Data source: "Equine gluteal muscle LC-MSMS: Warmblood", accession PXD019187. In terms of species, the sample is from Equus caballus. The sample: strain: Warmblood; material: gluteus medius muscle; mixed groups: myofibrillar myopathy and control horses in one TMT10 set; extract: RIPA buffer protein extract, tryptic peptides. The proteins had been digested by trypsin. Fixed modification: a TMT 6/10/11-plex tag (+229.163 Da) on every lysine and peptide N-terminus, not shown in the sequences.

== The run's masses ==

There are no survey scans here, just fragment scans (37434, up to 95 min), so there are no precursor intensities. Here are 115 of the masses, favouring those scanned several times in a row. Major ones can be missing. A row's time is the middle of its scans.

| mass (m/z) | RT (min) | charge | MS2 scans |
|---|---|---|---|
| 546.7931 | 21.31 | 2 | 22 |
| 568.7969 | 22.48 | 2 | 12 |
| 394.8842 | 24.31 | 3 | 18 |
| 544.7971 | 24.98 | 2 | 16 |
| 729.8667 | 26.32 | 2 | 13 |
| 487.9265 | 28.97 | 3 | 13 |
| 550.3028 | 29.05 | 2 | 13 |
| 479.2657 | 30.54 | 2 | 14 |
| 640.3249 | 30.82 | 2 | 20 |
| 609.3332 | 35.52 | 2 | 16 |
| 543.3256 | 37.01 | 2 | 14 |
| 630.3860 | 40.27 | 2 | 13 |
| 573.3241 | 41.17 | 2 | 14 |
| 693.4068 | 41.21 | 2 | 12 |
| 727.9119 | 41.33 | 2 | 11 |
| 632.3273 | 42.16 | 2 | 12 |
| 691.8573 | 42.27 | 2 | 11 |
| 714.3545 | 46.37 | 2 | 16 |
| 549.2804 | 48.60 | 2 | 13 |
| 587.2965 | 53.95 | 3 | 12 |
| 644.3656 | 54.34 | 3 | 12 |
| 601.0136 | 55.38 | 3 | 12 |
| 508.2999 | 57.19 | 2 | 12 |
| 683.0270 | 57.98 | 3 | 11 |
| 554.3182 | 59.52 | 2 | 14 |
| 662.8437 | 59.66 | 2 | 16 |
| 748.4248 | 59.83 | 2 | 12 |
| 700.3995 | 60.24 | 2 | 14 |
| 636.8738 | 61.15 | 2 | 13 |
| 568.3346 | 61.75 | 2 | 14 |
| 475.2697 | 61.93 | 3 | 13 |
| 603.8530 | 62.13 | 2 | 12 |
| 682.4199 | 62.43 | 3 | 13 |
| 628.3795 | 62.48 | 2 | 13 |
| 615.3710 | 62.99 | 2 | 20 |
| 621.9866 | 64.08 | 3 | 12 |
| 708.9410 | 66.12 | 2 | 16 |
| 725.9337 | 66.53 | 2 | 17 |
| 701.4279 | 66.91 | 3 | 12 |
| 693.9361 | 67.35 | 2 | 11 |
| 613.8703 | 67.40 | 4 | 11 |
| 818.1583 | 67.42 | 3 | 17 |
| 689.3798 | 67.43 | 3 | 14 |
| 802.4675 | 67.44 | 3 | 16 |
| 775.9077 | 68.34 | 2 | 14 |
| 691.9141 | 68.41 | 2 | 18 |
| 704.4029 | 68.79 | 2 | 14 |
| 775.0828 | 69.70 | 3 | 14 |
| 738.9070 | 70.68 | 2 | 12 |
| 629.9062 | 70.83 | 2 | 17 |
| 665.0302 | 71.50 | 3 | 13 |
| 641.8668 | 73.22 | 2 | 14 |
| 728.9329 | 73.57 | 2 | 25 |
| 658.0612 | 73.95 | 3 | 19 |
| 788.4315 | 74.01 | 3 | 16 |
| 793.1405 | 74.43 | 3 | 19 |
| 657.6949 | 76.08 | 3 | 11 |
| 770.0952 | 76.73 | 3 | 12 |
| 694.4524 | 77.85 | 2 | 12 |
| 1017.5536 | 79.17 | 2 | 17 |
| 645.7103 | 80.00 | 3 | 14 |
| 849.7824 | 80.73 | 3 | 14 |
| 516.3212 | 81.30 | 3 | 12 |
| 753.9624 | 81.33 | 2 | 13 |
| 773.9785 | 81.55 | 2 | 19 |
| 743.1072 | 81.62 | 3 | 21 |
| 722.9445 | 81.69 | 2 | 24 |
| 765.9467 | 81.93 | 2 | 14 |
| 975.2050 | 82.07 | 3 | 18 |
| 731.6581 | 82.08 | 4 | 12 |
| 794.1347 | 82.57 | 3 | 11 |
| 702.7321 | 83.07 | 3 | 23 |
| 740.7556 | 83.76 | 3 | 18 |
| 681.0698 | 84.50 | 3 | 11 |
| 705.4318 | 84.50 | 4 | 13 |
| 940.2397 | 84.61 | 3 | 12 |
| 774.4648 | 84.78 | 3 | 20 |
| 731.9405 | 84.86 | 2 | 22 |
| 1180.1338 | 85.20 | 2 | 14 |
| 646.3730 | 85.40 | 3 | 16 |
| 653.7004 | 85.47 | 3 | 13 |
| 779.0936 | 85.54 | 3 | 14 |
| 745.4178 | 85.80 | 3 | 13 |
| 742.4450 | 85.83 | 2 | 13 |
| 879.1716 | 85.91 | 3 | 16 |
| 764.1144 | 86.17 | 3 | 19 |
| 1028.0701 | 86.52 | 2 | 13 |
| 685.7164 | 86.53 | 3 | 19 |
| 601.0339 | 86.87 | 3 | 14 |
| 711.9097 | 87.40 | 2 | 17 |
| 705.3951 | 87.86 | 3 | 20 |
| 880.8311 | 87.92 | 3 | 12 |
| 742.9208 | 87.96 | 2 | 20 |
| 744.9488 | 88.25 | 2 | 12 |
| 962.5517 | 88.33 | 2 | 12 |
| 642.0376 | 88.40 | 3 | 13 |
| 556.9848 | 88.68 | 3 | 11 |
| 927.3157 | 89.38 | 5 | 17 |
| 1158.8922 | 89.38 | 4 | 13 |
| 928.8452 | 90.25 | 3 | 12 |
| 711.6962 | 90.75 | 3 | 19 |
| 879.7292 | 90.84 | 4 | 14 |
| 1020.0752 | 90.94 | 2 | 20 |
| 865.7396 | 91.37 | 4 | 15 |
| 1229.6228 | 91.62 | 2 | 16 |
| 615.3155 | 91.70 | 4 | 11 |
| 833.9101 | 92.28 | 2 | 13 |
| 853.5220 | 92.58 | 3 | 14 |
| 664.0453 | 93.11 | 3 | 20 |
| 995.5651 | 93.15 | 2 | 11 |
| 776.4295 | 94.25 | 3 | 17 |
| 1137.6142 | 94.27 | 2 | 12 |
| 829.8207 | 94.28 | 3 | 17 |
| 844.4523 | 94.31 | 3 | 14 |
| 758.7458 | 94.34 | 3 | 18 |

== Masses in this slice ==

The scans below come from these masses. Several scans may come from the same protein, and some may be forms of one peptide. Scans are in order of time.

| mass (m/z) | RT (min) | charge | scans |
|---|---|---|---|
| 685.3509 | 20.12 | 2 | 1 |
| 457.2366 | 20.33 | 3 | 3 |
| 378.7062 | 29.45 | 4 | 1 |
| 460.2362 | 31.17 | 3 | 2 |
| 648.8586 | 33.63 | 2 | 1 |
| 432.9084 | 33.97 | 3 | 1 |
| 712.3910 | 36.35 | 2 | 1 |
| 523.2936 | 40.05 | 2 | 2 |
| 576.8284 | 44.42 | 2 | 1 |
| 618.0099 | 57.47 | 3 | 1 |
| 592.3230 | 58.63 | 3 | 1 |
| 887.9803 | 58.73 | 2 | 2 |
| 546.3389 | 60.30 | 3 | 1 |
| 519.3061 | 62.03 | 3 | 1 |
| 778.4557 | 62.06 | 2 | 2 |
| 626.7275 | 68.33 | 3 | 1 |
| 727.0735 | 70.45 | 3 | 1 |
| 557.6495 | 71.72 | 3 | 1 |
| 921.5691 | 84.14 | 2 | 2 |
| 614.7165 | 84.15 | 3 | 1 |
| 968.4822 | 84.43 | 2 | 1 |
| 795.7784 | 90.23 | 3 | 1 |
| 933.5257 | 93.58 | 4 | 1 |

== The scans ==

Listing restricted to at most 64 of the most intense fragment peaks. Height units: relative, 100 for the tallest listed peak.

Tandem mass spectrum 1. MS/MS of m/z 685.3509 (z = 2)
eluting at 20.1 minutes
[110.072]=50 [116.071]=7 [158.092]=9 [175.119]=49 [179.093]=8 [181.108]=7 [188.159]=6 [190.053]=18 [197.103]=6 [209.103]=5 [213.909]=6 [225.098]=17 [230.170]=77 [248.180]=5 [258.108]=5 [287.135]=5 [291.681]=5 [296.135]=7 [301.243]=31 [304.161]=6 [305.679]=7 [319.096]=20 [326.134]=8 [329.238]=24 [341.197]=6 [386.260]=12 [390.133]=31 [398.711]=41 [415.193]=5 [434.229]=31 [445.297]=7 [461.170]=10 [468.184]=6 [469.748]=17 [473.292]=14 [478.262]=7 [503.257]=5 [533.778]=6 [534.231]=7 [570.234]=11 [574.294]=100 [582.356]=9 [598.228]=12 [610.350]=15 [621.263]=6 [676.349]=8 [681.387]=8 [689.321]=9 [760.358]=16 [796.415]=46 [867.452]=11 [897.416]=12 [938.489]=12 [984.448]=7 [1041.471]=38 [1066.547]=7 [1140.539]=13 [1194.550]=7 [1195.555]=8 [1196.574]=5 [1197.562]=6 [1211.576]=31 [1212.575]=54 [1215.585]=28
Interpreted peaks: 574.294: y5; 230.170: whole tag; 110.072: imm H; 175.119: y1; 796.415: b6; 398.711: b6++; 1041.471: y10; 434.229: b7++; 301.243: a1; 329.238: b1; 225.098: internal-SH; 469.748: b8++; 760.358: y7; 610.350: b4; 473.292: b3; 897.416: y8; 938.489: b8; 386.260: b2; 867.452: b7; 582.356: a4; 689.321: y6; 158.092: y1-NH3; 676.349: precursor-H2O++; 681.387: b5; 984.448: y9; 445.297: a3; 1066.547: b9; 181.108: internal-HA-CO; 296.135: internal-SHA; 533.778: b9++; 341.197: b5++; 304.161: y2; 197.103: internal-SH-CO; 503.257: y4; 209.103: internal-HA; 258.108: internal-QE; 287.135: y2-NH3; 415.193: y3-NH3
Ranking: {"VGSHADAAQER": "very high, 99%"}
From: Caveolae associated protein 3 (CAVIN3, F7DT73)

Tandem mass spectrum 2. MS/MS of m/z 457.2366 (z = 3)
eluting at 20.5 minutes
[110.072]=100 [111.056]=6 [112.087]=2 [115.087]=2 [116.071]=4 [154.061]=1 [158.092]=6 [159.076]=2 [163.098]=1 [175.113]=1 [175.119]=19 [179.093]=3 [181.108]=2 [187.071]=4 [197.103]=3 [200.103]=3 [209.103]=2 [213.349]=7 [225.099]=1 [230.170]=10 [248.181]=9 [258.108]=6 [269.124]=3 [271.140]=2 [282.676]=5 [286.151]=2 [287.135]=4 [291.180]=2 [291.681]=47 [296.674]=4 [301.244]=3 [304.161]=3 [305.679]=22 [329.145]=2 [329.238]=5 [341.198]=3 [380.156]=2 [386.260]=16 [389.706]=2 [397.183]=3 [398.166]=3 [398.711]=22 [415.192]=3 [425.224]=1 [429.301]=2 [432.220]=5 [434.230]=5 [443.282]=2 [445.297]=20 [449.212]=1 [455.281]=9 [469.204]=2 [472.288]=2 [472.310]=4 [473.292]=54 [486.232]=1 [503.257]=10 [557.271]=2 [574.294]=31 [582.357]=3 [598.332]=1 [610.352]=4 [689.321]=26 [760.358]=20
The same neutral mass as scan 1, at another charge and at about the same time. Shared peaks include scan 1's b6++, b7++, y1, y2, y4, y5, y6 and y7.
Interpreted peaks: 110.072: imm H; 473.292: b3; 574.294: y5; 689.321: y6; 398.711: b6++; 305.679: b4++; 760.358: y7; 445.297: a3; 175.119: y1; 386.260: b2; 230.170: whole tag; 503.257: y4; 455.281: b3-H2O; 158.092: y1-NH3; 258.108: internal-QE; 432.220: y3; 434.230: b7++; 329.238: b1; 296.674: b4-H2O++; 187.071: internal-AD; 610.352: b4; 287.135: y2-NH3; 301.244: a1; 304.161: y2; 582.357: a4; 341.198: b5++; 200.103: internal-AQ; 415.192: y3-NH3; 197.103: internal-SH-CO; 112.087: imm R-NH3; 159.076: internal-AD-CO; 329.145: internal-AQE; 389.706: b6-H2O++; 557.271: y5-NH3; 181.108: internal-HA-CO; 286.151: y2-H2O; 271.140: internal-AAQ; 209.103: internal-HA; 425.224: b7-H2O++; 225.099: internal-SH; 486.232: y4-NH3; 449.212: y8++
Ranking: {"VGSHADAAQER": "very high, 99%"}
From: Caveolae associated protein 3 (CAVIN3, F7DT73)

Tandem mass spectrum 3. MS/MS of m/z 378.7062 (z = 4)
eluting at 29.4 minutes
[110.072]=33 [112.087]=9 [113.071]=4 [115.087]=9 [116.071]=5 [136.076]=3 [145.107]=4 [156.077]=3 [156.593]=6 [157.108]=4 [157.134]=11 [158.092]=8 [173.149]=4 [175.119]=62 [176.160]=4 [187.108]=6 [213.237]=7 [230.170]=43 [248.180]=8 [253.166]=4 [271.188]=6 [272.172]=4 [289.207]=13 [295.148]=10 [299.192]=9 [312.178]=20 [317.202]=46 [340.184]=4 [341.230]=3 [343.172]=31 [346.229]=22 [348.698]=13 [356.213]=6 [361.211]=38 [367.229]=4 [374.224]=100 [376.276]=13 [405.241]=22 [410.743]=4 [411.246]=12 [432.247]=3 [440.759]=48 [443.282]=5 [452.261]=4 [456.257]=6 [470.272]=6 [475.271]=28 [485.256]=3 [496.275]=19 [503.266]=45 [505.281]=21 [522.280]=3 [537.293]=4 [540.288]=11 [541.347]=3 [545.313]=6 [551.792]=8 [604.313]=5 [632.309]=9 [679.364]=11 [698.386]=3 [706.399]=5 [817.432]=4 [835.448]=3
Interpreted peaks: 374.224: b2; 175.119: y1; 440.759: y7++; 317.202: b1; 503.266: b3; 230.170: whole tag; 110.072: imm H; 475.271: a3; 405.241: y6++; 346.229: a2; 505.281: y8++; 312.178: y2; 496.275: y8-H2O++; 289.207: a1; 348.698: y5++; 411.246: y3; 679.364: y5-NH3; 540.288: y4; 295.148: y2-NH3; 112.087: imm R-NH3; 632.309: b4; 158.092: y1-NH3; 356.213: b2-H2O; 156.593: y2++; 470.272: internal-EAIR; 604.313: a4; 340.184: y5-NH3++; 157.108: y1-H2O; 432.247: y7-NH3++; 522.280: y4-H2O; 485.256: b3-H2O; 341.230: internal-AIR
Ranking: {"SGEEAIREVHR": "very high, 99%"}
From: Tubulin polymerization promoting protein (TPPP, A0A9L0RJA0)

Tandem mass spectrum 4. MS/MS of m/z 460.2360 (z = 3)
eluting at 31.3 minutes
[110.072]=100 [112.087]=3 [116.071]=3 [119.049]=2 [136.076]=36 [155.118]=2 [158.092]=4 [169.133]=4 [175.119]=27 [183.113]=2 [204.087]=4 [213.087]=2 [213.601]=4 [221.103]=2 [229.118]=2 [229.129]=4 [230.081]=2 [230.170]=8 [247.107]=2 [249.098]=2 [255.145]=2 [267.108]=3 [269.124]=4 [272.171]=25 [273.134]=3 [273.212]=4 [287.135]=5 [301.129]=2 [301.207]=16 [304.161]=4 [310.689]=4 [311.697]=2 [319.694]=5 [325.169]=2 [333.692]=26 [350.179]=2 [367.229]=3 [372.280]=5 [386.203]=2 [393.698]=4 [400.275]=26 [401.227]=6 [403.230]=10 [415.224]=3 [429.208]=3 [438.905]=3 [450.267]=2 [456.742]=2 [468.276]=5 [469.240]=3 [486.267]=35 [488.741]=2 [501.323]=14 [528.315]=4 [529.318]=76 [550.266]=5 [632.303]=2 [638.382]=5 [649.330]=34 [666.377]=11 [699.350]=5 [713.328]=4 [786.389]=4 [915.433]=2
Interpreted peaks: 110.072: imm H; 529.318: b3; 136.076: imm Y; 486.267: y4-CH4SO; 649.330: y5-CH4SO; 175.119: y1; 400.275: b2; 333.692: b4++; 301.207: b1; 501.323: a3; 666.377: b4; 403.230: y3; 230.170: whole tag; 638.382: a4; 372.280: a2; 287.135: y2-NH3; 550.266: y4; 273.212: a1; 713.328: y5; 786.389: y6-CH4SO; 304.161: y2; 158.092: y1-NH3; 438.905: precursor-CH4SO+++; 273.134: internal-HY-CO; 415.224: b5++; 112.087: imm R-NH3; 267.108: internal-EH; 488.741: b6++; 247.107: internal-M(+15.99)V; 386.203: y3-NH3; 249.098: internal-EH-H2O; 915.433: y7-CH4SO; 301.129: internal-HY; 229.118: internal-VE
Ranking: {"AVEHYM(+15.99)VER": "very high, 99%"}
From: Immunoglobulin-like and fibronectin type III domain-containing protein 1 (A0A3Q2HDI2)

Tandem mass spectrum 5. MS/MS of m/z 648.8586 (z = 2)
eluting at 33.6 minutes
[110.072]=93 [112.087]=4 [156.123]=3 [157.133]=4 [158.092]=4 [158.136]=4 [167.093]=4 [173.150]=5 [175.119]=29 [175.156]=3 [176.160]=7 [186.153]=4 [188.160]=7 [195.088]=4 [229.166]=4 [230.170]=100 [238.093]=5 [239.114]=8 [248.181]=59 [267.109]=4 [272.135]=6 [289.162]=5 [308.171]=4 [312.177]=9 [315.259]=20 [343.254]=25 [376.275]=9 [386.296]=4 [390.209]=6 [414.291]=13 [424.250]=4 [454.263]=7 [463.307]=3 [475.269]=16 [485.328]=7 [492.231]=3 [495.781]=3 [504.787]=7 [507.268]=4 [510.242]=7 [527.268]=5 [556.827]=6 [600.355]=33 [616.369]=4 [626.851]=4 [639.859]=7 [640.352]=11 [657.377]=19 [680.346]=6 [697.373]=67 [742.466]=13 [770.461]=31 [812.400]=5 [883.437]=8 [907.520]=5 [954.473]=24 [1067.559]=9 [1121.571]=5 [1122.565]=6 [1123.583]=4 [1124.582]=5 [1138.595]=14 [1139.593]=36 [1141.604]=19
Interpreted peaks: 230.170: whole tag; 110.072: imm H; 697.373: y6; 600.355: b4; 770.461: b6; 175.119: y1; 343.254: b1; 954.473: y9; 315.259: a1; 657.377: b5; 742.466: a6; 414.291: b2; 640.352: y5; 239.114: internal-HT; 883.437: y8; 639.859: precursor-H2O++; 454.263: b7++; 510.242: y4-NH3; 485.328: b3; 504.787: b8++; 272.135: y2-NH3; 680.346: y6-NH3; 390.209: y3; 527.268: y4; 289.162: y2; 812.400: y7; 907.520: b7; 112.087: imm R-NH3; 158.092: y1-NH3; 308.171: internal-GLH; 386.296: a2; 495.781: b8-H2O++
Ranking: {"LAADGLHTNR": "very high, 99%"}
From: Immunoglobulin-like and fibronectin type III domain-containing protein 1 (A0A3Q2HDI2)

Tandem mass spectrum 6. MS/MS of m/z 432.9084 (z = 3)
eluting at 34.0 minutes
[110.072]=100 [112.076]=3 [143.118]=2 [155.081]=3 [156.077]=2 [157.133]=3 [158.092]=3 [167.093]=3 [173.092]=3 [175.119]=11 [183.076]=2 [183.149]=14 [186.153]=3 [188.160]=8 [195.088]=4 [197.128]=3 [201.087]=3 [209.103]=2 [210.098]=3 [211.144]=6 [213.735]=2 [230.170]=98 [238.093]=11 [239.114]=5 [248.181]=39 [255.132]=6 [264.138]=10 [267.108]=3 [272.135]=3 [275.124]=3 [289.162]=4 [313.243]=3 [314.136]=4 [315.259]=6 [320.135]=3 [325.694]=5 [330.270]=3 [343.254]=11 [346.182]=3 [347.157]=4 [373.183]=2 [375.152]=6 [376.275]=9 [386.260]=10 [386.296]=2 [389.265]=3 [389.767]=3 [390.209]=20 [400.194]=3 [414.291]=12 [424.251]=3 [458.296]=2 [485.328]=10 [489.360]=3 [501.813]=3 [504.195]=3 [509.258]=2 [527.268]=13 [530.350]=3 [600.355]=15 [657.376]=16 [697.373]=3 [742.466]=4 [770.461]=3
The same neutral mass as scan 5, at another charge and at about the same time. Shared peaks include that scan's b4, b5, b6, y1, y2, y3, y4 and y6.
Interpreted peaks: 110.072: imm H; 230.170: whole tag; 390.209: y3; 657.376: b5; 600.355: b4; 527.268: y4; 414.291: b2; 343.254: b1; 175.119: y1; 485.328: b3; 264.138: y4++; 255.132: y4-H2O++; 315.259: a1; 239.114: internal-HT; 289.162: y2; 742.466: a6; 770.461: b6; 697.373: y6; 158.092: y1-NH3; 272.135: y2-NH3; 509.258: y4-H2O; 373.183: y3-NH3; 386.296: a2
Ranking: {"LAADGLHTNR": "very high, 99%"}
From: Immunoglobulin-like and fibronectin type III domain-containing protein 1 (A0A3Q2HDI2)

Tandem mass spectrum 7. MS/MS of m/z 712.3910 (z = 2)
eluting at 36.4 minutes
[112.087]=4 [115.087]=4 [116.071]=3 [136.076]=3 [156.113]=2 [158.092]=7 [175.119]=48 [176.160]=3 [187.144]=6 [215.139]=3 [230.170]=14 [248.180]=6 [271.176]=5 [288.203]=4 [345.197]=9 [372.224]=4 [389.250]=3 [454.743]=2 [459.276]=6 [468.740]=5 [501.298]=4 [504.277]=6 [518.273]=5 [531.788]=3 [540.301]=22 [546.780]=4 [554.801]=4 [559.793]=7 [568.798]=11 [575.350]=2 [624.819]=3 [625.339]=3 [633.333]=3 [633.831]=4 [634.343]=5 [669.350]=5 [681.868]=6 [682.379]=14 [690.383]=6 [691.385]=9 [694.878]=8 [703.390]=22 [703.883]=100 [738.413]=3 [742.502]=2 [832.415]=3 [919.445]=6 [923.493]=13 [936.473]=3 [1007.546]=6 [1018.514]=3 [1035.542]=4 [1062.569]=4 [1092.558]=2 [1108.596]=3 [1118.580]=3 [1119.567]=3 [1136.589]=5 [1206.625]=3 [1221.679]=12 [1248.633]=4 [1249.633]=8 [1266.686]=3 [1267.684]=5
Interpreted peaks: 703.883: precursor-NH3++; 175.119: y1; 703.390: precursor-H2O++; 540.301: y9++; 230.170: whole tag; 923.493: y8; 568.798: b8++; 345.197: b1; 158.092: y1-NH3; 559.793: b8-H2O++; 919.445: b6-NH3; 187.144: internal-TL-CO; 1007.546: a7; 1136.589: b8; 271.176: y2-NH3; 468.740: b6++; 669.350: b4-NH3; 518.273: b7++; 112.087: imm R-NH3; 501.298: b2; 1062.569: y9-NH3; 288.203: y2; 372.224: y3-NH3; 1035.542: b7; 215.139: internal-TL; 531.788: y9-NH3++; 832.415: b5-NH3; 1108.596: a8; 1018.514: b7-NH3; 136.076: imm Y; 1119.567: b8-NH3; 936.473: b6; 738.413: y6; 389.250: y3; 1118.580: b8-H2O; 625.339: b9++; 575.350: y5
Ranking: {"DRGQYSVTLR": "very high, 99%"}
From: Immunoglobulin-like and fibronectin type III domain-containing protein 1 (A0A3Q2HDI2)

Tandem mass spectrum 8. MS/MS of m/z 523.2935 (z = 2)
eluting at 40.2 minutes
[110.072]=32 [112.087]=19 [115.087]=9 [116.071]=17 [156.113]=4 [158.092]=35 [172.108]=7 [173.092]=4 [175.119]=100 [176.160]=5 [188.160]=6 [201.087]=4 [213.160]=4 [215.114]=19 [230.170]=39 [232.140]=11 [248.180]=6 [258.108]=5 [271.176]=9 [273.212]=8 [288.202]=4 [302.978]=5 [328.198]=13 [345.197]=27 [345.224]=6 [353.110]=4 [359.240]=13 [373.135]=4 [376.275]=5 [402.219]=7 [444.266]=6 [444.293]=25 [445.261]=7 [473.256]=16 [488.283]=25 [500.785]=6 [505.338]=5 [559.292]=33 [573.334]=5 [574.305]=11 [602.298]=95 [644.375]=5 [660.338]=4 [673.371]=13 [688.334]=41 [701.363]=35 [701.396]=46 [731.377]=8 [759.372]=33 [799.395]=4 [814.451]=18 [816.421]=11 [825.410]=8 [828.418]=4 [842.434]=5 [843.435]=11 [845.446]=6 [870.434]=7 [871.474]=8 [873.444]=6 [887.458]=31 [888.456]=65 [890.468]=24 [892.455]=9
Interpreted peaks: 175.119: y1; 602.298: b4; 701.396: y7; 230.170: whole tag; 158.092: y1-NH3; 701.363: b5; 345.197: b1; 444.293: y4; 112.087: imm R-NH3; 215.114: y2-NH3; 814.451: b6; 473.256: b3; 673.371: a5; 328.198: y3-NH3; 232.140: y2; 574.305: a4; 871.474: b7; 402.219: b2; 445.261: a3; 345.224: y3; 258.108: internal-GAE; 573.334: y5; 644.375: y6; 173.092: internal-AE-CO; 201.087: internal-AE; 213.160: internal-VL
Ranking: {"DGAEVLGR": "very high, 99%"}
From: Immunoglobulin-like and fibronectin type III domain-containing protein 1 (A0A3Q2HDI2)

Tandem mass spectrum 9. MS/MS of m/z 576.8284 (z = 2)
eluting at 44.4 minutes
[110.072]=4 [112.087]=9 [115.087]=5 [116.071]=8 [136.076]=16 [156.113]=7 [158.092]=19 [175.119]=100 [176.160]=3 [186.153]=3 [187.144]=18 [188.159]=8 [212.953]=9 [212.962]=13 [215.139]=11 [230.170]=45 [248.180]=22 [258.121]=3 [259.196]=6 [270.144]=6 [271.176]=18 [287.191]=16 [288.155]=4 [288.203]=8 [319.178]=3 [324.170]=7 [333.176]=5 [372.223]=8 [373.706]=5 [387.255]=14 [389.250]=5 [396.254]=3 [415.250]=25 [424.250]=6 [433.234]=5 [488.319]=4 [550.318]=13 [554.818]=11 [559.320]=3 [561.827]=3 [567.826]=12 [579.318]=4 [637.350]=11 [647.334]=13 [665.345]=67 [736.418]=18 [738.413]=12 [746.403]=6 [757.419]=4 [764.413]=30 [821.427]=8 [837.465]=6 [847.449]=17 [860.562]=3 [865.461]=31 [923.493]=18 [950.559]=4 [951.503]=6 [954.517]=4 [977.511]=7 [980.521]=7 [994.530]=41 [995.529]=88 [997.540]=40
Relative to scan 7, this peptide measures about 271.13 Da lighter. The peaks in common include that scan's y1, y2, y3 and y6. Moved by the same mass: scan 7's b6 to 665.345 (b4 here), b7 to 764.413 (b5 here), b8 to 865.461 (b6 here).
Interpreted peaks: 175.119: y1; 665.345: b4; 230.170: whole tag; 865.461: b6; 764.413: b5; 415.250: b2; 158.092: y1-NH3; 736.418: a5; 187.144: internal-TL-CO; 271.176: y2-NH3; 847.449: b6-H2O; 287.191: b1; 136.076: imm Y; 387.255: a2; 550.318: a3; 647.334: b4-H2O; 738.413: y6; 567.826: precursor-H2O++; 637.350: a4; 215.139: internal-TL; 112.087: imm R-NH3; 372.223: y3-NH3; 288.203: y2; 270.144: internal-SVT-H2O; 746.403: b5-H2O; 259.196: a1; 837.465: a6; 389.250: y3; 488.319: y4; 288.155: internal-SVT
Ranking: {"GQYSVTLR": "very high, 99%"}
From: Immunoglobulin-like and fibronectin type III domain-containing protein 1 (A0A3Q2HDI2)

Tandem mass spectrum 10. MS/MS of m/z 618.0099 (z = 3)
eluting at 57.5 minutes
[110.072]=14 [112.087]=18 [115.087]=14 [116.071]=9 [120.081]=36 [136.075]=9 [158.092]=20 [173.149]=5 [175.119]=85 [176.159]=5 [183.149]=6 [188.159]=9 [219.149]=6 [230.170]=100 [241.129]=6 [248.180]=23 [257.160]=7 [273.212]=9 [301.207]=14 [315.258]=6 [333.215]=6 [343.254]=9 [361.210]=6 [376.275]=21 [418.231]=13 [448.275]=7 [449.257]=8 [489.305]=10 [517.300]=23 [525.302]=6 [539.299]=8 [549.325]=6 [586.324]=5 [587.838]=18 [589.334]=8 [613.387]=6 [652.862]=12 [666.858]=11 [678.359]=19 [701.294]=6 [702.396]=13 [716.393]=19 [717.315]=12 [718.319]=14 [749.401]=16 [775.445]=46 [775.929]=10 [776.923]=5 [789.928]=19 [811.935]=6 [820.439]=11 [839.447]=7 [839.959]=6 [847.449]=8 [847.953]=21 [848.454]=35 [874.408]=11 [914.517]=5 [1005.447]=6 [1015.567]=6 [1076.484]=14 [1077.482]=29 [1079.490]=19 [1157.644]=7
Interpreted peaks: 230.170: whole tag; 175.119: y1; 775.445: y7; 120.081: imm F; 158.092: y1-NH3; 678.359: b4; 716.393: b12++; 789.928: b13++; 112.087: imm R-NH3; 749.401: b5; 301.207: b1; 666.858: b11++; 820.439: b6; 273.212: a1; 539.299: b8++; 448.275: b2; 257.160: y2-NH3; 549.325: b3; 1015.567: y9-NH3; 914.517: y8-NH3
Ranking: {"AFTEAATRPSAVFVR": "very high, 99%"}
From: Vacuolar protein sorting 13 homolog A (VPS13A, A0A5F5PGZ6)

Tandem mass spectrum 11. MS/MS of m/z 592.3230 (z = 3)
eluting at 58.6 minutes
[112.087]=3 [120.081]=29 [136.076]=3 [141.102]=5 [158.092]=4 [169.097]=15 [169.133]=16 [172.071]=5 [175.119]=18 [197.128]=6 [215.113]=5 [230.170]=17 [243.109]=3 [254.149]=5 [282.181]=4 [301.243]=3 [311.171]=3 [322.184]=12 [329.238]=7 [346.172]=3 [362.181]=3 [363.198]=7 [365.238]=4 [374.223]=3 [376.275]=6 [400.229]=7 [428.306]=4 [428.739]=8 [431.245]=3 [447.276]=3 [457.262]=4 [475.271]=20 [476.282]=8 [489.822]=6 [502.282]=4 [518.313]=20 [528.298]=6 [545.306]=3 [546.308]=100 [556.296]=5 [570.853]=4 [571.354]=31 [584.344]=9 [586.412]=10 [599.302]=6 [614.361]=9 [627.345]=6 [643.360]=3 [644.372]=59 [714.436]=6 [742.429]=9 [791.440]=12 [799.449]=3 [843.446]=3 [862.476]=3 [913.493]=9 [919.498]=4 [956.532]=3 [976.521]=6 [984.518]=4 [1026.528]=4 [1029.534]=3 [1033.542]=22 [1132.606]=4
Interpreted peaks: 546.308: b4; 644.372: y6; 120.081: imm F; 1033.542: y11; 518.313: a4; 475.271: b3; 175.119: y1; 230.170: whole tag; 169.133: internal-PV-CO; 169.097: internal-AP; 791.440: y7; 913.493: b9; 742.429: b6; 476.282: y4; 363.198: y3; 976.521: y10; 197.128: internal-PV; 528.298: b4-H2O; 714.436: a6; 627.345: y6-NH3; 141.102: internal-AP-CO; 254.149: internal-PVG; 172.071: internal-GGG; 282.181: internal-PAI; 457.262: b3-H2O; 158.092: y1-NH3; 919.498: y9; 1132.606: y12; 374.223: b2; 346.172: y3-NH3; 862.476: y8; 643.360: b5; 243.109: internal-GGGA; 311.171: internal-PVGG; 799.449: b7; 447.276: a3; 112.087: imm R-NH3
Ranking: {"GSTAPVGGGAFPAISTR": "very high, 99%"}
From: Protein disulfide-isomerase A6 (PDIA6, A0A9L0RAL3)

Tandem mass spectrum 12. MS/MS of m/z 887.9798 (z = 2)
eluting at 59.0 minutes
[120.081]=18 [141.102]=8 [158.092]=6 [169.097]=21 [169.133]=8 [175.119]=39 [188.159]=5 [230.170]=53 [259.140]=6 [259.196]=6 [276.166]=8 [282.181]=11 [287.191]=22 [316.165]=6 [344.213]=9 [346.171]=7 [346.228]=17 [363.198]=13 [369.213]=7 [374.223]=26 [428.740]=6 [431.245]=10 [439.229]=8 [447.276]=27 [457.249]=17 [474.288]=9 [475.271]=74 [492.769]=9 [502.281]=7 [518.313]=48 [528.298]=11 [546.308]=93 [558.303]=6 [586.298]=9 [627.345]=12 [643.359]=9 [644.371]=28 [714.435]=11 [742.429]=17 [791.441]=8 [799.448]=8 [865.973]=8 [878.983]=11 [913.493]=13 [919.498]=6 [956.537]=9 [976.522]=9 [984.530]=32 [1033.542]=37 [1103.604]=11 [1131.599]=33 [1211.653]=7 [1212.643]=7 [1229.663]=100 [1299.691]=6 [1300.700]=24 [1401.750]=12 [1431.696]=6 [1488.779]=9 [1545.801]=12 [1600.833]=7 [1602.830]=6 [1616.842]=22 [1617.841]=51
The same neutral mass as scan 11, in a different charge state and at about the same time. Recurring here: scan 11's b9, y1, y3, y6, y7, y9, y10 and y11.
Interpreted peaks: 1229.663: y13; 546.308: b4; 475.271: b3; 230.170: whole tag; 518.313: a4; 175.119: y1; 1033.542: y11; 1131.599: b11; 984.530: b10; 644.371: y6; 447.276: a3; 374.223: b2; 1300.700: y14; 287.191: b1; 169.097: internal-AP; 120.081: imm F; 742.429: b6; 346.228: a2; 913.493: b9; 363.198: y3; 627.345: y6-NH3; 1401.750: y15; 714.435: a6; 1103.604: a11; 878.983: precursor-H2O++; 282.181: internal-PAI; 528.298: b4-H2O; 643.359: b5; 1488.779: y16; 976.522: y10; 956.537: a10; 439.229: internal-PVGGGA; 799.448: b7; 276.166: y2; 791.441: y7; 141.102: internal-AP-CO; 369.213: internal-TAPV; 1212.643: y13-NH3; 1211.653: y13-H2O; 346.171: y3-NH3; 158.092: y1-NH3; 919.498: y9; 316.165: internal-AFP; 259.140: y2-NH3; 259.196: a1; 1299.691: b13
Ranking: {"GSTAPVGGGAFPAISTR": "very high, 99%"}
From: Protein disulfide-isomerase A6 (PDIA6, A0A9L0RAL3)

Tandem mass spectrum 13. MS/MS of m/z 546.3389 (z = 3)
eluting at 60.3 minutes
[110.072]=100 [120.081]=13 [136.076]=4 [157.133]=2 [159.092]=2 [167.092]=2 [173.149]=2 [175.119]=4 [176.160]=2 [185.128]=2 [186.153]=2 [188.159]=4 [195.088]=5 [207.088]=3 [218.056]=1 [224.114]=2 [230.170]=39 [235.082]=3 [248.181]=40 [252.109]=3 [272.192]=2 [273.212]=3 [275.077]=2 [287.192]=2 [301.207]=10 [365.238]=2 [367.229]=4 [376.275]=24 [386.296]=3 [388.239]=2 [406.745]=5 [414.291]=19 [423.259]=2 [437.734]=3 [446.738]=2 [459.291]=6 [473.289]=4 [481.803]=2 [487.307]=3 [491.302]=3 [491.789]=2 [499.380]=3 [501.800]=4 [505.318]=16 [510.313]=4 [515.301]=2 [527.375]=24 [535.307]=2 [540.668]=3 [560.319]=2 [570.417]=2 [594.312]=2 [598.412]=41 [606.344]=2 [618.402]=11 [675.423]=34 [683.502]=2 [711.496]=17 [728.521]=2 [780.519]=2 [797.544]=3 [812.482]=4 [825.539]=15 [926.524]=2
Interpreted peaks: 110.072: imm H; 598.412: b4; 230.170: whole tag; 675.423: y4; 527.375: b3; 376.275: y1; 414.291: b2; 711.496: b5; 505.318: y2; 825.539: b6; 618.402: y3; 301.207: b1; 195.088: internal-HG; 406.745: y5++; 812.482: y5; 473.289: b7-NH3++; 510.313: b8++; 501.800: b8-NH3++; 273.212: a1; 386.296: a2; 252.109: internal-NH; 797.544: a6; 487.307: y2-H2O; 540.668: precursor-NH3+++; 499.380: a3; 224.114: internal-NH-CO; 481.803: b7++; 157.133: internal-LA-CO; 570.417: a4; 683.502: a5; 167.092: internal-HG-CO; 926.524: y6; 185.128: internal-LA
Ranking: {"ALLALNHGLEK": "very high, 99%"}
From: Stromal interaction molecule 1 (STIM1, A0A9L0SE23)

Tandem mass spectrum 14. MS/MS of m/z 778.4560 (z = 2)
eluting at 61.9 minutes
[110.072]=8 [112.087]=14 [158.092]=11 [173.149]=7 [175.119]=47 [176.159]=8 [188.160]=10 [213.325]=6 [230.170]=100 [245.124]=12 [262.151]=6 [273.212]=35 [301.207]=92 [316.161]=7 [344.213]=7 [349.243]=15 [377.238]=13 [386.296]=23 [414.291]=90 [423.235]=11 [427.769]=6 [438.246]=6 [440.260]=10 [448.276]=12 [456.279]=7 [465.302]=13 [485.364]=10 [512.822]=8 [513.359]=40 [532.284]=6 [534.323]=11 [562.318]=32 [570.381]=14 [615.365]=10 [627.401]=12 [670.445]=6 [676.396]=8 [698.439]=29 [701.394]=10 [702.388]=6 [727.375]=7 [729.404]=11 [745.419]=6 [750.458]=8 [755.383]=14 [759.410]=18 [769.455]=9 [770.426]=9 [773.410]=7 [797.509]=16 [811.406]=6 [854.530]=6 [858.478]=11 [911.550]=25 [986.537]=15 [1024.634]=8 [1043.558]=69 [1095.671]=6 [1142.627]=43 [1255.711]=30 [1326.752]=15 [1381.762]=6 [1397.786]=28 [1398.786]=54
Interpreted peaks: 230.170: whole tag; 301.207: b1; 414.291: b2; 1043.558: y13; 175.119: y1; 1142.627: y14; 513.359: b3; 273.212: a1; 1255.711: y15; 698.439: b6; 911.550: b9; 386.296: a2; 759.410: y9; 797.509: b7; 986.537: y12; 112.087: imm R-NH3; 570.381: b4; 245.124: y2-NH3; 627.401: b5; 858.478: y10; 158.092: y1-NH3; 485.364: a3; 769.455: precursor-H2O++; 1024.634: b10; 316.161: y3-NH3; 532.284: y6; 670.445: a6; 262.151: y2; 702.388: y8; 854.530: b8; 1095.671: b11
Ranking: {"ALVGGAVGGLAGAASR": "very high, 99%"}
From: Vacuolar protein sorting 13 homolog A (VPS13A, A0A5F5PGZ6)

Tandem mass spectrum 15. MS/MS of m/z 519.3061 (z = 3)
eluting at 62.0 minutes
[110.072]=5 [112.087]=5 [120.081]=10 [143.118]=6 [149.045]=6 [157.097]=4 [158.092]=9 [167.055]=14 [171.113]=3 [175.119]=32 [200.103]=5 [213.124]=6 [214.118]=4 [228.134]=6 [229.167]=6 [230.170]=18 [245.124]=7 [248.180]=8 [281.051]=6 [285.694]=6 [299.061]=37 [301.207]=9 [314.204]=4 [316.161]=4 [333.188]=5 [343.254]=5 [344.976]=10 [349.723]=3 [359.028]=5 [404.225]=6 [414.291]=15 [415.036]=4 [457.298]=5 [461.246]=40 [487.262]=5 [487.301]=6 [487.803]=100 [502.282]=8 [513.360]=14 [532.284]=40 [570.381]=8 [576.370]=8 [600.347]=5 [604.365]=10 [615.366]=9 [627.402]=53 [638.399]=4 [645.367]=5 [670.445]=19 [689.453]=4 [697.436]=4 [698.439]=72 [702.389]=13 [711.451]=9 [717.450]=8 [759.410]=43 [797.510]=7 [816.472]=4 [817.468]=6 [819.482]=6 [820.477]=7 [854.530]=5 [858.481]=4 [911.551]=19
Same neutral mass as scan 14, at another charge and at about the same time. Shared peaks include scan 14's b7, b8, b9, y1, y6, y8, y9 and y10.
Interpreted peaks: 698.439: b6; 627.402: b5; 759.410: y9; 461.246: y5; 532.284: y6; 175.119: y1; 911.551: b9; 670.445: a6; 230.170: whole tag; 414.291: b2; 513.360: b3; 702.389: y8; 301.207: b1; 158.092: y1-NH3; 570.381: b4; 245.124: y2-NH3; 797.510: b7; 228.134: internal-GAV; 404.225: y4; 143.118: internal-AV-CO; 645.367: y7; 333.188: y3; 854.530: b8; 200.103: internal-AGA; 112.087: imm R-NH3; 316.161: y3-NH3; 858.481: y10; 214.118: internal-VGG; 157.097: internal-VG; 171.113: internal-AV
Ranking: {"ALVGGAVGGLAGAASR": "very high, 99%"}
From: Vacuolar protein sorting 13 homolog A (VPS13A, A0A5F5PGZ6)

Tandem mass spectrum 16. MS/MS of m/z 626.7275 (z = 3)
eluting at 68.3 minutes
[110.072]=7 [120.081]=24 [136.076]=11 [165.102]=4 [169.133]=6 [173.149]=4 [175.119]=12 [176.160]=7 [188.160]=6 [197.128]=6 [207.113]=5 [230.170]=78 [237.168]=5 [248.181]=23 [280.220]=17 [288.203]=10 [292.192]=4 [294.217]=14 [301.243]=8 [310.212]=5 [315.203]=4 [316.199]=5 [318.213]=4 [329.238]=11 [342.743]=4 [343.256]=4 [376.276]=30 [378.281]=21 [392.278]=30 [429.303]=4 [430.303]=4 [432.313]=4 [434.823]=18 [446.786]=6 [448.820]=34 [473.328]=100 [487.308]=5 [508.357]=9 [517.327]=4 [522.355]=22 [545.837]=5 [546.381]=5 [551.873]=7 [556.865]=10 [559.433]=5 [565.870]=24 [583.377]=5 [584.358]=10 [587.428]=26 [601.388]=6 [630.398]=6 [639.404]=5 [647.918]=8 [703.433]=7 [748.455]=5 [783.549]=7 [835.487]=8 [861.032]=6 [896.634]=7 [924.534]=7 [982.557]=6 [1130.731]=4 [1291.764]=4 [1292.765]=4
Interpreted peaks: 473.328: y2; 230.170: whole tag; 448.820: b4++; 392.278: b3++; 376.276: y1; 587.428: b1; 565.870: b6++; 120.081: imm F; 522.355: b5++; 294.217: b1++; 584.358: y3-NH3; 556.865: b6-H2O++; 835.487: y5; 783.549: b3; 896.634: b4; 703.433: b8++; 197.128: internal-PV; 982.557: y6; 630.398: b7-H2O++; 169.133: internal-PV-CO; 601.388: y3; 559.433: a1; 237.168: y2++; 639.404: b7++; 583.377: y3-H2O; 748.455: y4; 310.212: internal-PVL; 342.743: b2++; 1292.765: y9 iso1; 1291.764: y9; 1130.731: b6
Ranking: {"KPVLFSFQPK": "very high, 99%"}
From: Vacuolar protein sorting 13 homolog A (VPS13A, A0A5F5PGZ6)

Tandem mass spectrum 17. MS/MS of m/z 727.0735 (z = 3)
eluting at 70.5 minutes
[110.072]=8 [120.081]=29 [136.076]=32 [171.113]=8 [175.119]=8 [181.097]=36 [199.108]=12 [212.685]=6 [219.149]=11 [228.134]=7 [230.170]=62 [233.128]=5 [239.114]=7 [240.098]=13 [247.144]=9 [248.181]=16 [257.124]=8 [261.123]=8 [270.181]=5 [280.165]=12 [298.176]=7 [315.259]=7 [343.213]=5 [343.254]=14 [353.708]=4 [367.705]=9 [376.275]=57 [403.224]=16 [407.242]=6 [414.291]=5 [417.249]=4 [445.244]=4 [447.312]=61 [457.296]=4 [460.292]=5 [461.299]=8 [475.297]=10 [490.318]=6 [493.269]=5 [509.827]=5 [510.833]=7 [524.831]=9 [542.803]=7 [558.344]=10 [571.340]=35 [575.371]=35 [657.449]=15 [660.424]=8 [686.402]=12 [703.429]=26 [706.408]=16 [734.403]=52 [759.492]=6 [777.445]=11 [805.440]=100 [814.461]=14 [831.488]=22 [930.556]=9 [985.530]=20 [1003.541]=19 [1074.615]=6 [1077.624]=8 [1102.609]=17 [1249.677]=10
Interpreted peaks: 805.440: b6; 230.170: whole tag; 447.312: y2; 376.275: y1; 734.403: b5; 181.097: internal-PT-H2O; 571.340: b4; 575.371: y3; 136.076: imm Y; 120.081: imm F; 703.429: y4; 831.488: y5; 985.530: b8-H2O; 1003.541: b8; 1102.609: b9; 706.408: a5; 814.461: y5-NH3; 343.254: b1; 280.165: internal-PTV-H2O; 686.402: y4-NH3; 199.108: internal-PT; 777.445: a6; 219.149: internal-VF-CO; 558.344: y3-NH3; 1249.677: b10; 930.556: y6; 247.144: internal-VF; 257.124: internal-QQ; 171.113: internal-PT-CO; 1077.624: y7; 315.259: a1; 228.134: internal-VQ; 298.176: internal-PTV; 1074.615: a9; 457.296: b3; 445.244: internal-PTVF
Ranking: {"LGGNYAPTVFVQQQAK": "very high, 99%"}
From: Branched-chain-amino-acid aminotransferase (BCAT2, A0A9L0TSN4)

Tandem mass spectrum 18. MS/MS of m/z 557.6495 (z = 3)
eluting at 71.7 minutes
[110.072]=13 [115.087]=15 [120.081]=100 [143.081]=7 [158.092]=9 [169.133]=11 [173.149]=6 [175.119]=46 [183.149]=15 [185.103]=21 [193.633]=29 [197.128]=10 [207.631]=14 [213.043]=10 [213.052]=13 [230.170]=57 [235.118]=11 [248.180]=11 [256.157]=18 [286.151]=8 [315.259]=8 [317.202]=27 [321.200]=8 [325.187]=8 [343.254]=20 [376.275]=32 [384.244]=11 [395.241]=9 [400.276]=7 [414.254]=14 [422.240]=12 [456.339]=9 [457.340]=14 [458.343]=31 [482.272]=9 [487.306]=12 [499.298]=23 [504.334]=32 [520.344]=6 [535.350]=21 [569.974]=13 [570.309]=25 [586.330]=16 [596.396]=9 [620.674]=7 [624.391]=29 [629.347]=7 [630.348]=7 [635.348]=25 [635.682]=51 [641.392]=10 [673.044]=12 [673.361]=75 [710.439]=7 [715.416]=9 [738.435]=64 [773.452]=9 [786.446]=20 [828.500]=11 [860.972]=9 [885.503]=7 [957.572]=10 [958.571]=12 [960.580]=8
Interpreted peaks: 120.081: imm F; 673.361: y6; 738.435: b5; 230.170: whole tag; 175.119: y1; 624.391: b4; 317.202: b1; 499.298: y4; 786.446: y7; 586.330: y5; 414.254: b2; 422.240: internal-PPLN; 596.396: a4; 482.272: y4-NH3; 158.092: y1-NH3; 286.151: y2-NH3; 325.187: internal-PLN; 629.347: y11++; 710.439: a5; 885.503: b6
Ranking: {"SPPLNFLSSPVQR": "very high, 99%"}
From: Exportin-4 (XPO4, A0A9L0RWL7)

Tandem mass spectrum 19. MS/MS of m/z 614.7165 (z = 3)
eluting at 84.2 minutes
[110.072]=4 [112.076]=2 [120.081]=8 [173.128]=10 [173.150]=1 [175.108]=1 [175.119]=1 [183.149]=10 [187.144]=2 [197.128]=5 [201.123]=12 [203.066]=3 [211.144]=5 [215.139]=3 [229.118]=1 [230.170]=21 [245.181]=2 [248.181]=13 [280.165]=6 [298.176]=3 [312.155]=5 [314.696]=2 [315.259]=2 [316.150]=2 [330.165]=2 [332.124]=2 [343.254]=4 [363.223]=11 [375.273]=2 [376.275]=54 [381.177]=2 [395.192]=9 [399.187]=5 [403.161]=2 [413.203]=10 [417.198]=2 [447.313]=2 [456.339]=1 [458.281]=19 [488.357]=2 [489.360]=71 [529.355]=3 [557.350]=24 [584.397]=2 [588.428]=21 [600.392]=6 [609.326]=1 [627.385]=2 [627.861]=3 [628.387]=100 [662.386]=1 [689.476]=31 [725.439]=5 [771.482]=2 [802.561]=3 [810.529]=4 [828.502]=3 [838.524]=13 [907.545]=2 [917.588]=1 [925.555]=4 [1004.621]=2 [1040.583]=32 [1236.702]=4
Interpreted peaks: 628.387: b4; 489.360: y2; 376.275: y1; 1040.583: b8; 689.476: y4; 557.350: b3; 588.428: y3; 230.170: whole tag; 458.281: b2; 838.524: b6; 201.123: internal-IS; 183.149: internal-PI-CO; 413.203: internal-PISD; 173.128: internal-IS-CO; 280.165: internal-PIS-H2O; 600.392: a4; 725.439: b5; 211.144: internal-PI; 197.128: internal-IT-H2O; 312.155: internal-DIT-H2O; 343.254: b1; 925.555: b7; 1236.702: b10-H2O; 810.529: a6; 529.355: a3; 215.139: internal-IT; 298.176: internal-PIS; 203.066: internal-SD; 802.561: y5; 315.259: a1; 417.198: internal-SDIT; 330.165: internal-DIT; 316.150: internal-ISD; 245.181: y2++; 1004.621: y7; 907.545: b7-H2O; 187.144: internal-IT-CO; 917.588: y6; 229.118: internal-DI
Ranking: {"LDVAPISDITVIK": "very high, 99%"}
From: Electron transfer flavoprotein subunit alpha (ETFA, A0A5F5PT04)

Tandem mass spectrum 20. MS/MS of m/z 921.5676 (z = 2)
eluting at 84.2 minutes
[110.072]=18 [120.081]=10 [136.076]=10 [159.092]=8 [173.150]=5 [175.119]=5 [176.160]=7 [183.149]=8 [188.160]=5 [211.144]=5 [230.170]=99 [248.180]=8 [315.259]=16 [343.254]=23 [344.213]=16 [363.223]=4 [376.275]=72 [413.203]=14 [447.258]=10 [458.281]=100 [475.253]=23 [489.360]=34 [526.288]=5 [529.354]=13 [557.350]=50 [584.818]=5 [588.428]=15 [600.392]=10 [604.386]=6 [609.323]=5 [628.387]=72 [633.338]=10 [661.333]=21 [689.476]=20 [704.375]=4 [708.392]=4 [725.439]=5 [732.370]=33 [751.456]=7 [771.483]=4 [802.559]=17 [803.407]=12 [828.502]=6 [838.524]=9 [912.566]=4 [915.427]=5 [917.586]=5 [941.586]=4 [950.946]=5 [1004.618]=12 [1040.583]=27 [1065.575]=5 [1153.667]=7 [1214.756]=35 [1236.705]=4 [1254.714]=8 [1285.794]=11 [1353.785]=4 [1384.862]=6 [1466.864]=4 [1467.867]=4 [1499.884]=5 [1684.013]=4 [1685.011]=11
Same neutral mass as scan 19, at another charge and at about the same time. Recurring here: scan 19's b8, y1, y2, y3, y4, y5, y6 and y7.
Interpreted peaks: 458.281: b2; 230.170: whole tag; 628.387: b4; 376.275: y1; 557.350: b3; 1214.756: y9; 489.360: y2; 1040.583: b8; 343.254: b1; 689.476: y4; 802.559: y5; 315.259: a1; 588.428: y3; 413.203: internal-PISD; 529.354: a3; 1004.618: y7; 1285.794: y10; 600.392: a4; 838.524: b6; 1254.714: b10; 183.149: internal-PI-CO; 1153.667: b9; 1384.862: y11; 917.586: y6; 211.144: internal-PI; 526.288: internal-PISDI; 725.439: b5; 1499.884: y12; 1353.785: b11; 912.566: precursor-H2O++; 1467.867: b12 iso1; 1236.705: b10-H2O; 1466.864: b12
Ranking: {"LDVAPISDITVIK": "very high, 99%"}
From: Electron transfer flavoprotein subunit alpha (ETFA, A0A5F5PT04)

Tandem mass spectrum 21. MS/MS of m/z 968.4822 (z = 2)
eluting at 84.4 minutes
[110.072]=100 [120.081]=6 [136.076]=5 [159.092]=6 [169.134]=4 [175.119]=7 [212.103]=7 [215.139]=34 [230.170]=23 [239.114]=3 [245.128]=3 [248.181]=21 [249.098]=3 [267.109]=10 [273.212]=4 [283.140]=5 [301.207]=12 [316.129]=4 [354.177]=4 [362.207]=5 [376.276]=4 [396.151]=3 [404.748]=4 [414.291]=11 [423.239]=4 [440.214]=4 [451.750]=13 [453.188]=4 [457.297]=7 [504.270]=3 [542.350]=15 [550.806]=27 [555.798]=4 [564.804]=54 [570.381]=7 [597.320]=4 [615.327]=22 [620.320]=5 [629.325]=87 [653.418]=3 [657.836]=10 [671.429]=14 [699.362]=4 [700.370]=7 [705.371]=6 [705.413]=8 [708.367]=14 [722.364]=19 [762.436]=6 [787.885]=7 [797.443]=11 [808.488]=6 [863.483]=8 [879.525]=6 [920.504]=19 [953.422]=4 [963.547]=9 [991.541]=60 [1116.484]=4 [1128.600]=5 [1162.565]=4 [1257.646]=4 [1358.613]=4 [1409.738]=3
Interpreted peaks: 110.072: imm H; 629.325: b10++; 991.541: b8; 564.804: b9++; 215.139: y2; 230.170: whole tag; 920.504: b7; 722.364: b11++; 542.350: b3; 301.207: b1; 414.291: b2; 267.109: internal-HE; 963.547: a8; 863.483: b6; 705.413: b4; 787.885: b12++; 762.436: b5; 159.092: imm W; 120.081: imm F; 620.320: b10-H2O++; 362.207: y3; 1128.600: b9; 136.076: imm Y; 1257.646: b10; 273.212: a1; 555.798: b9-H2O++; 316.129: internal-EW; 453.188: internal-HEW; 245.128: internal-FP; 249.098: internal-HE-H2O; 239.114: internal-HE-CO
Ranking: {"AIQYGTGAHEWMFPV": "very high, 99%"}
From: Branched-chain-amino-acid aminotransferase (BCAT2, A0A9L0TSN4)
Likely co-fragmented peptide: NIITHAPNLDNIELYWNSYNNR (3+, m/z 968.49): 175.119: y1; 457.297: b2; 570.381: b3; 671.429: b4; 808.488: b5; 879.525: b6; 953.422: y7; 1116.484: y8; 1358.613: y10

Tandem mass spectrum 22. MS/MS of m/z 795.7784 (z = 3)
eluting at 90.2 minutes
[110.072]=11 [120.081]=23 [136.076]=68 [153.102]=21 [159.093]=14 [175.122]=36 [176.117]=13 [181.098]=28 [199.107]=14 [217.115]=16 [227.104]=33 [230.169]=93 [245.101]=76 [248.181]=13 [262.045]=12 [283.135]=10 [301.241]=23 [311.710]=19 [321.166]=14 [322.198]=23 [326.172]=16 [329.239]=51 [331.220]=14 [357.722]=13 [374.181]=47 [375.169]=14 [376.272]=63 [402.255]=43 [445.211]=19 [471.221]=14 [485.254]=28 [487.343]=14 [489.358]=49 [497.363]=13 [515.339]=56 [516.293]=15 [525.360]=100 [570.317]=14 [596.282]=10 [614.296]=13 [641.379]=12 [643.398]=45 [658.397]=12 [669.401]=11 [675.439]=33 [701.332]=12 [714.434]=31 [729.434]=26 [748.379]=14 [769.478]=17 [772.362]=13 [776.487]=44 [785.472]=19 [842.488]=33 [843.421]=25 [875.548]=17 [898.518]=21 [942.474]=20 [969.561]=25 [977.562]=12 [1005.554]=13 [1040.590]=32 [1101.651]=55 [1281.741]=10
Interpreted peaks: 525.360: b3; 230.169: whole tag; 376.272: y1; 1101.651: y7; 329.239: b1; 489.358: y2; 776.487: y4; 675.439: y3; 1040.590: b8; 969.561: b7; 120.081: imm F; 301.241: a1; 898.518: b6; 445.211: internal-PFEA; 875.548: y5; 769.478: b5; 326.172: internal-PEV; 159.093: imm W; 497.363: a3; 1281.741: y9-CH4SO
Ranking: {"VPVPFEAAPM(+15.99)PEVTWLK": "very high, 99%"}
From: Immunoglobulin-like and fibronectin type III domain-containing protein 1 (A0A3Q2HDI2)

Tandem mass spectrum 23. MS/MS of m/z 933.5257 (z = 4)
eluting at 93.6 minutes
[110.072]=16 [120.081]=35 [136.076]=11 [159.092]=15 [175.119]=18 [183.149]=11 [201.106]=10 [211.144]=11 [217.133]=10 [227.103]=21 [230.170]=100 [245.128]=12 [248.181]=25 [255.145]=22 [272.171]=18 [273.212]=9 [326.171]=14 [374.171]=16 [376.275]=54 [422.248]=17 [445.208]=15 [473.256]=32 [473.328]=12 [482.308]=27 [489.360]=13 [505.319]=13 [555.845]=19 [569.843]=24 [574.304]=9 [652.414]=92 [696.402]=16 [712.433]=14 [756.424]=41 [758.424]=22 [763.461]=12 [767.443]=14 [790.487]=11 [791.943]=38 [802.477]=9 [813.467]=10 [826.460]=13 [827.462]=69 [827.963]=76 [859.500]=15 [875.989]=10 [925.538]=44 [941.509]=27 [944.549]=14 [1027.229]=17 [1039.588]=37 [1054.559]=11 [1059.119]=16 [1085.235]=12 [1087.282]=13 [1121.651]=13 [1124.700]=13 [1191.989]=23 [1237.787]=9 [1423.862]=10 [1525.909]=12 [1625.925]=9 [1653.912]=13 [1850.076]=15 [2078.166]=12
Interpreted peaks: 230.170: whole tag; 652.414: y6; 827.963: b14++ iso1; 827.462: b14++; 925.538: y14++; 756.424: b12++; 791.943: b13++; 120.081: imm F; 473.256: b3; 482.308: y4; 941.509: b16++; 569.843: b9++; 255.145: y2-NH3; 227.103: internal-PE; 175.119: y1; 272.171: y2; 1027.229: b24+++; 422.248: b6++; 374.171: internal-PFE; 159.092: imm W; 445.208: internal-PFEA; 1850.076: y14; 712.433: y10++; 326.171: internal-PEV; 767.443: y7; 826.460: b6-NH3; 1124.700: y8; 1121.651: b9-NH3; 1653.912: b14; 245.128: internal-PF; 2078.166: y16; 1054.559: b18++; 183.149: internal-LP-CO; 211.144: internal-LP; 217.133: internal-PF-CO; 1423.862: y10; 875.989: b15++; 574.304: b4; 273.212: a1; 1237.787: y9; 1625.925: a14
Ranking: {"AGDTIRVPVPFEAAPMPEVTWLKDGLPLPR": "very high, 99%"}
From: Immunoglobulin-like and fibronectin type III domain-containing protein 1 (A0A3Q2HDI2)

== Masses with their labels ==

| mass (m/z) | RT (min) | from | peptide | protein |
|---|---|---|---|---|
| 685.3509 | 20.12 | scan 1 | VGSHADAAQER | CAVIN3 |
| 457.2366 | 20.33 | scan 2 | VGSHADAAQER | CAVIN3 |
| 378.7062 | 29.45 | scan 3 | SGEEAIREVHR | TPPP |
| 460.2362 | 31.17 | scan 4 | AVEHYM(+15.99)VER | Immunoglobulin-like and fibronectin type III domain-containing protein 1 (A0A3Q2HDI2) |
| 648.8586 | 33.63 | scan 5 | LAADGLHTNR | Immunoglobulin-like and fibronectin type III domain-containing protein 1 (A0A3Q2HDI2) |
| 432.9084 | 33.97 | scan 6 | LAADGLHTNR | Immunoglobulin-like and fibronectin type III domain-containing protein 1 (A0A3Q2HDI2) |
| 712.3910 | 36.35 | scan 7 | DRGQYSVTLR | Immunoglobulin-like and fibronectin type III domain-containing protein 1 (A0A3Q2HDI2) |
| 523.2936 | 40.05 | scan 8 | DGAEVLGR | Immunoglobulin-like and fibronectin type III domain-containing protein 1 (A0A3Q2HDI2) |
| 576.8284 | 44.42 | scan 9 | GQYSVTLR | Immunoglobulin-like and fibronectin type III domain-containing protein 1 (A0A3Q2HDI2) |
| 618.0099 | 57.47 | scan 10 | AFTEAATRPSAVFVR | VPS13A |
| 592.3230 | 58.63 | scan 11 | GSTAPVGGGAFPAISTR | PDIA6 |
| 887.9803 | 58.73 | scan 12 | GSTAPVGGGAFPAISTR | PDIA6 |
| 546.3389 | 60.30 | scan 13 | ALLALNHGLEK | STIM1 |
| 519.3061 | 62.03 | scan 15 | ALVGGAVGGLAGAASR | VPS13A |
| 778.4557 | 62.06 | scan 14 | ALVGGAVGGLAGAASR | VPS13A |
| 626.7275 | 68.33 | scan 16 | KPVLFSFQPK | VPS13A |
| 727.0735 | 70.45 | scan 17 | LGGNYAPTVFVQQQAK | BCAT2 |
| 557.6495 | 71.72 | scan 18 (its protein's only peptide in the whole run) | SPPLNFLSSPVQR | XPO4 (rests on one peptide) |
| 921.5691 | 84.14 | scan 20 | LDVAPISDITVIK | ETFA |
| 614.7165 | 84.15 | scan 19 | LDVAPISDITVIK | ETFA |
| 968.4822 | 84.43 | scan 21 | AIQYGTGAHEWMFPV | BCAT2 |
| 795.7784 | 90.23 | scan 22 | VPVPFEAAPM(+15.99)PEVTWLK | Immunoglobulin-like and fibronectin type III domain-containing protein 1 (A0A3Q2HDI2) |
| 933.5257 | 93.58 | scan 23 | AGDTIRVPVPFEAAPMPEVTWLKDGLPLPR | Immunoglobulin-like and fibronectin type III domain-containing protein 1 (A0A3Q2HDI2) |

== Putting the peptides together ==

- Scans 4, 5, 6, 7, 8, 9, 22 and 23: 7 peptides of Immunoglobulin-like and fibronectin type III domain-containing protein 1 (A0A3Q2HDI2). These scans cover residues 1979-1986, 2011-2020, 2069-2077, 2356-2385 and 2483-2492 of its 2645 residues.
- Scans 10, 14, 15 and 16: 3 peptides of Vacuolar protein sorting 13 homolog A (VPS13A, A0A5F5PGZ6). These scans cover residues 1833-1847, 2216-2225 and 2881-2896 of its 3148 residues.
- Scans 17 and 21: 2 peptides of Branched-chain-amino-acid aminotransferase (BCAT2, A0A9L0TSN4). These scans cover residues 290-305 and 438-452 of its 452 residues.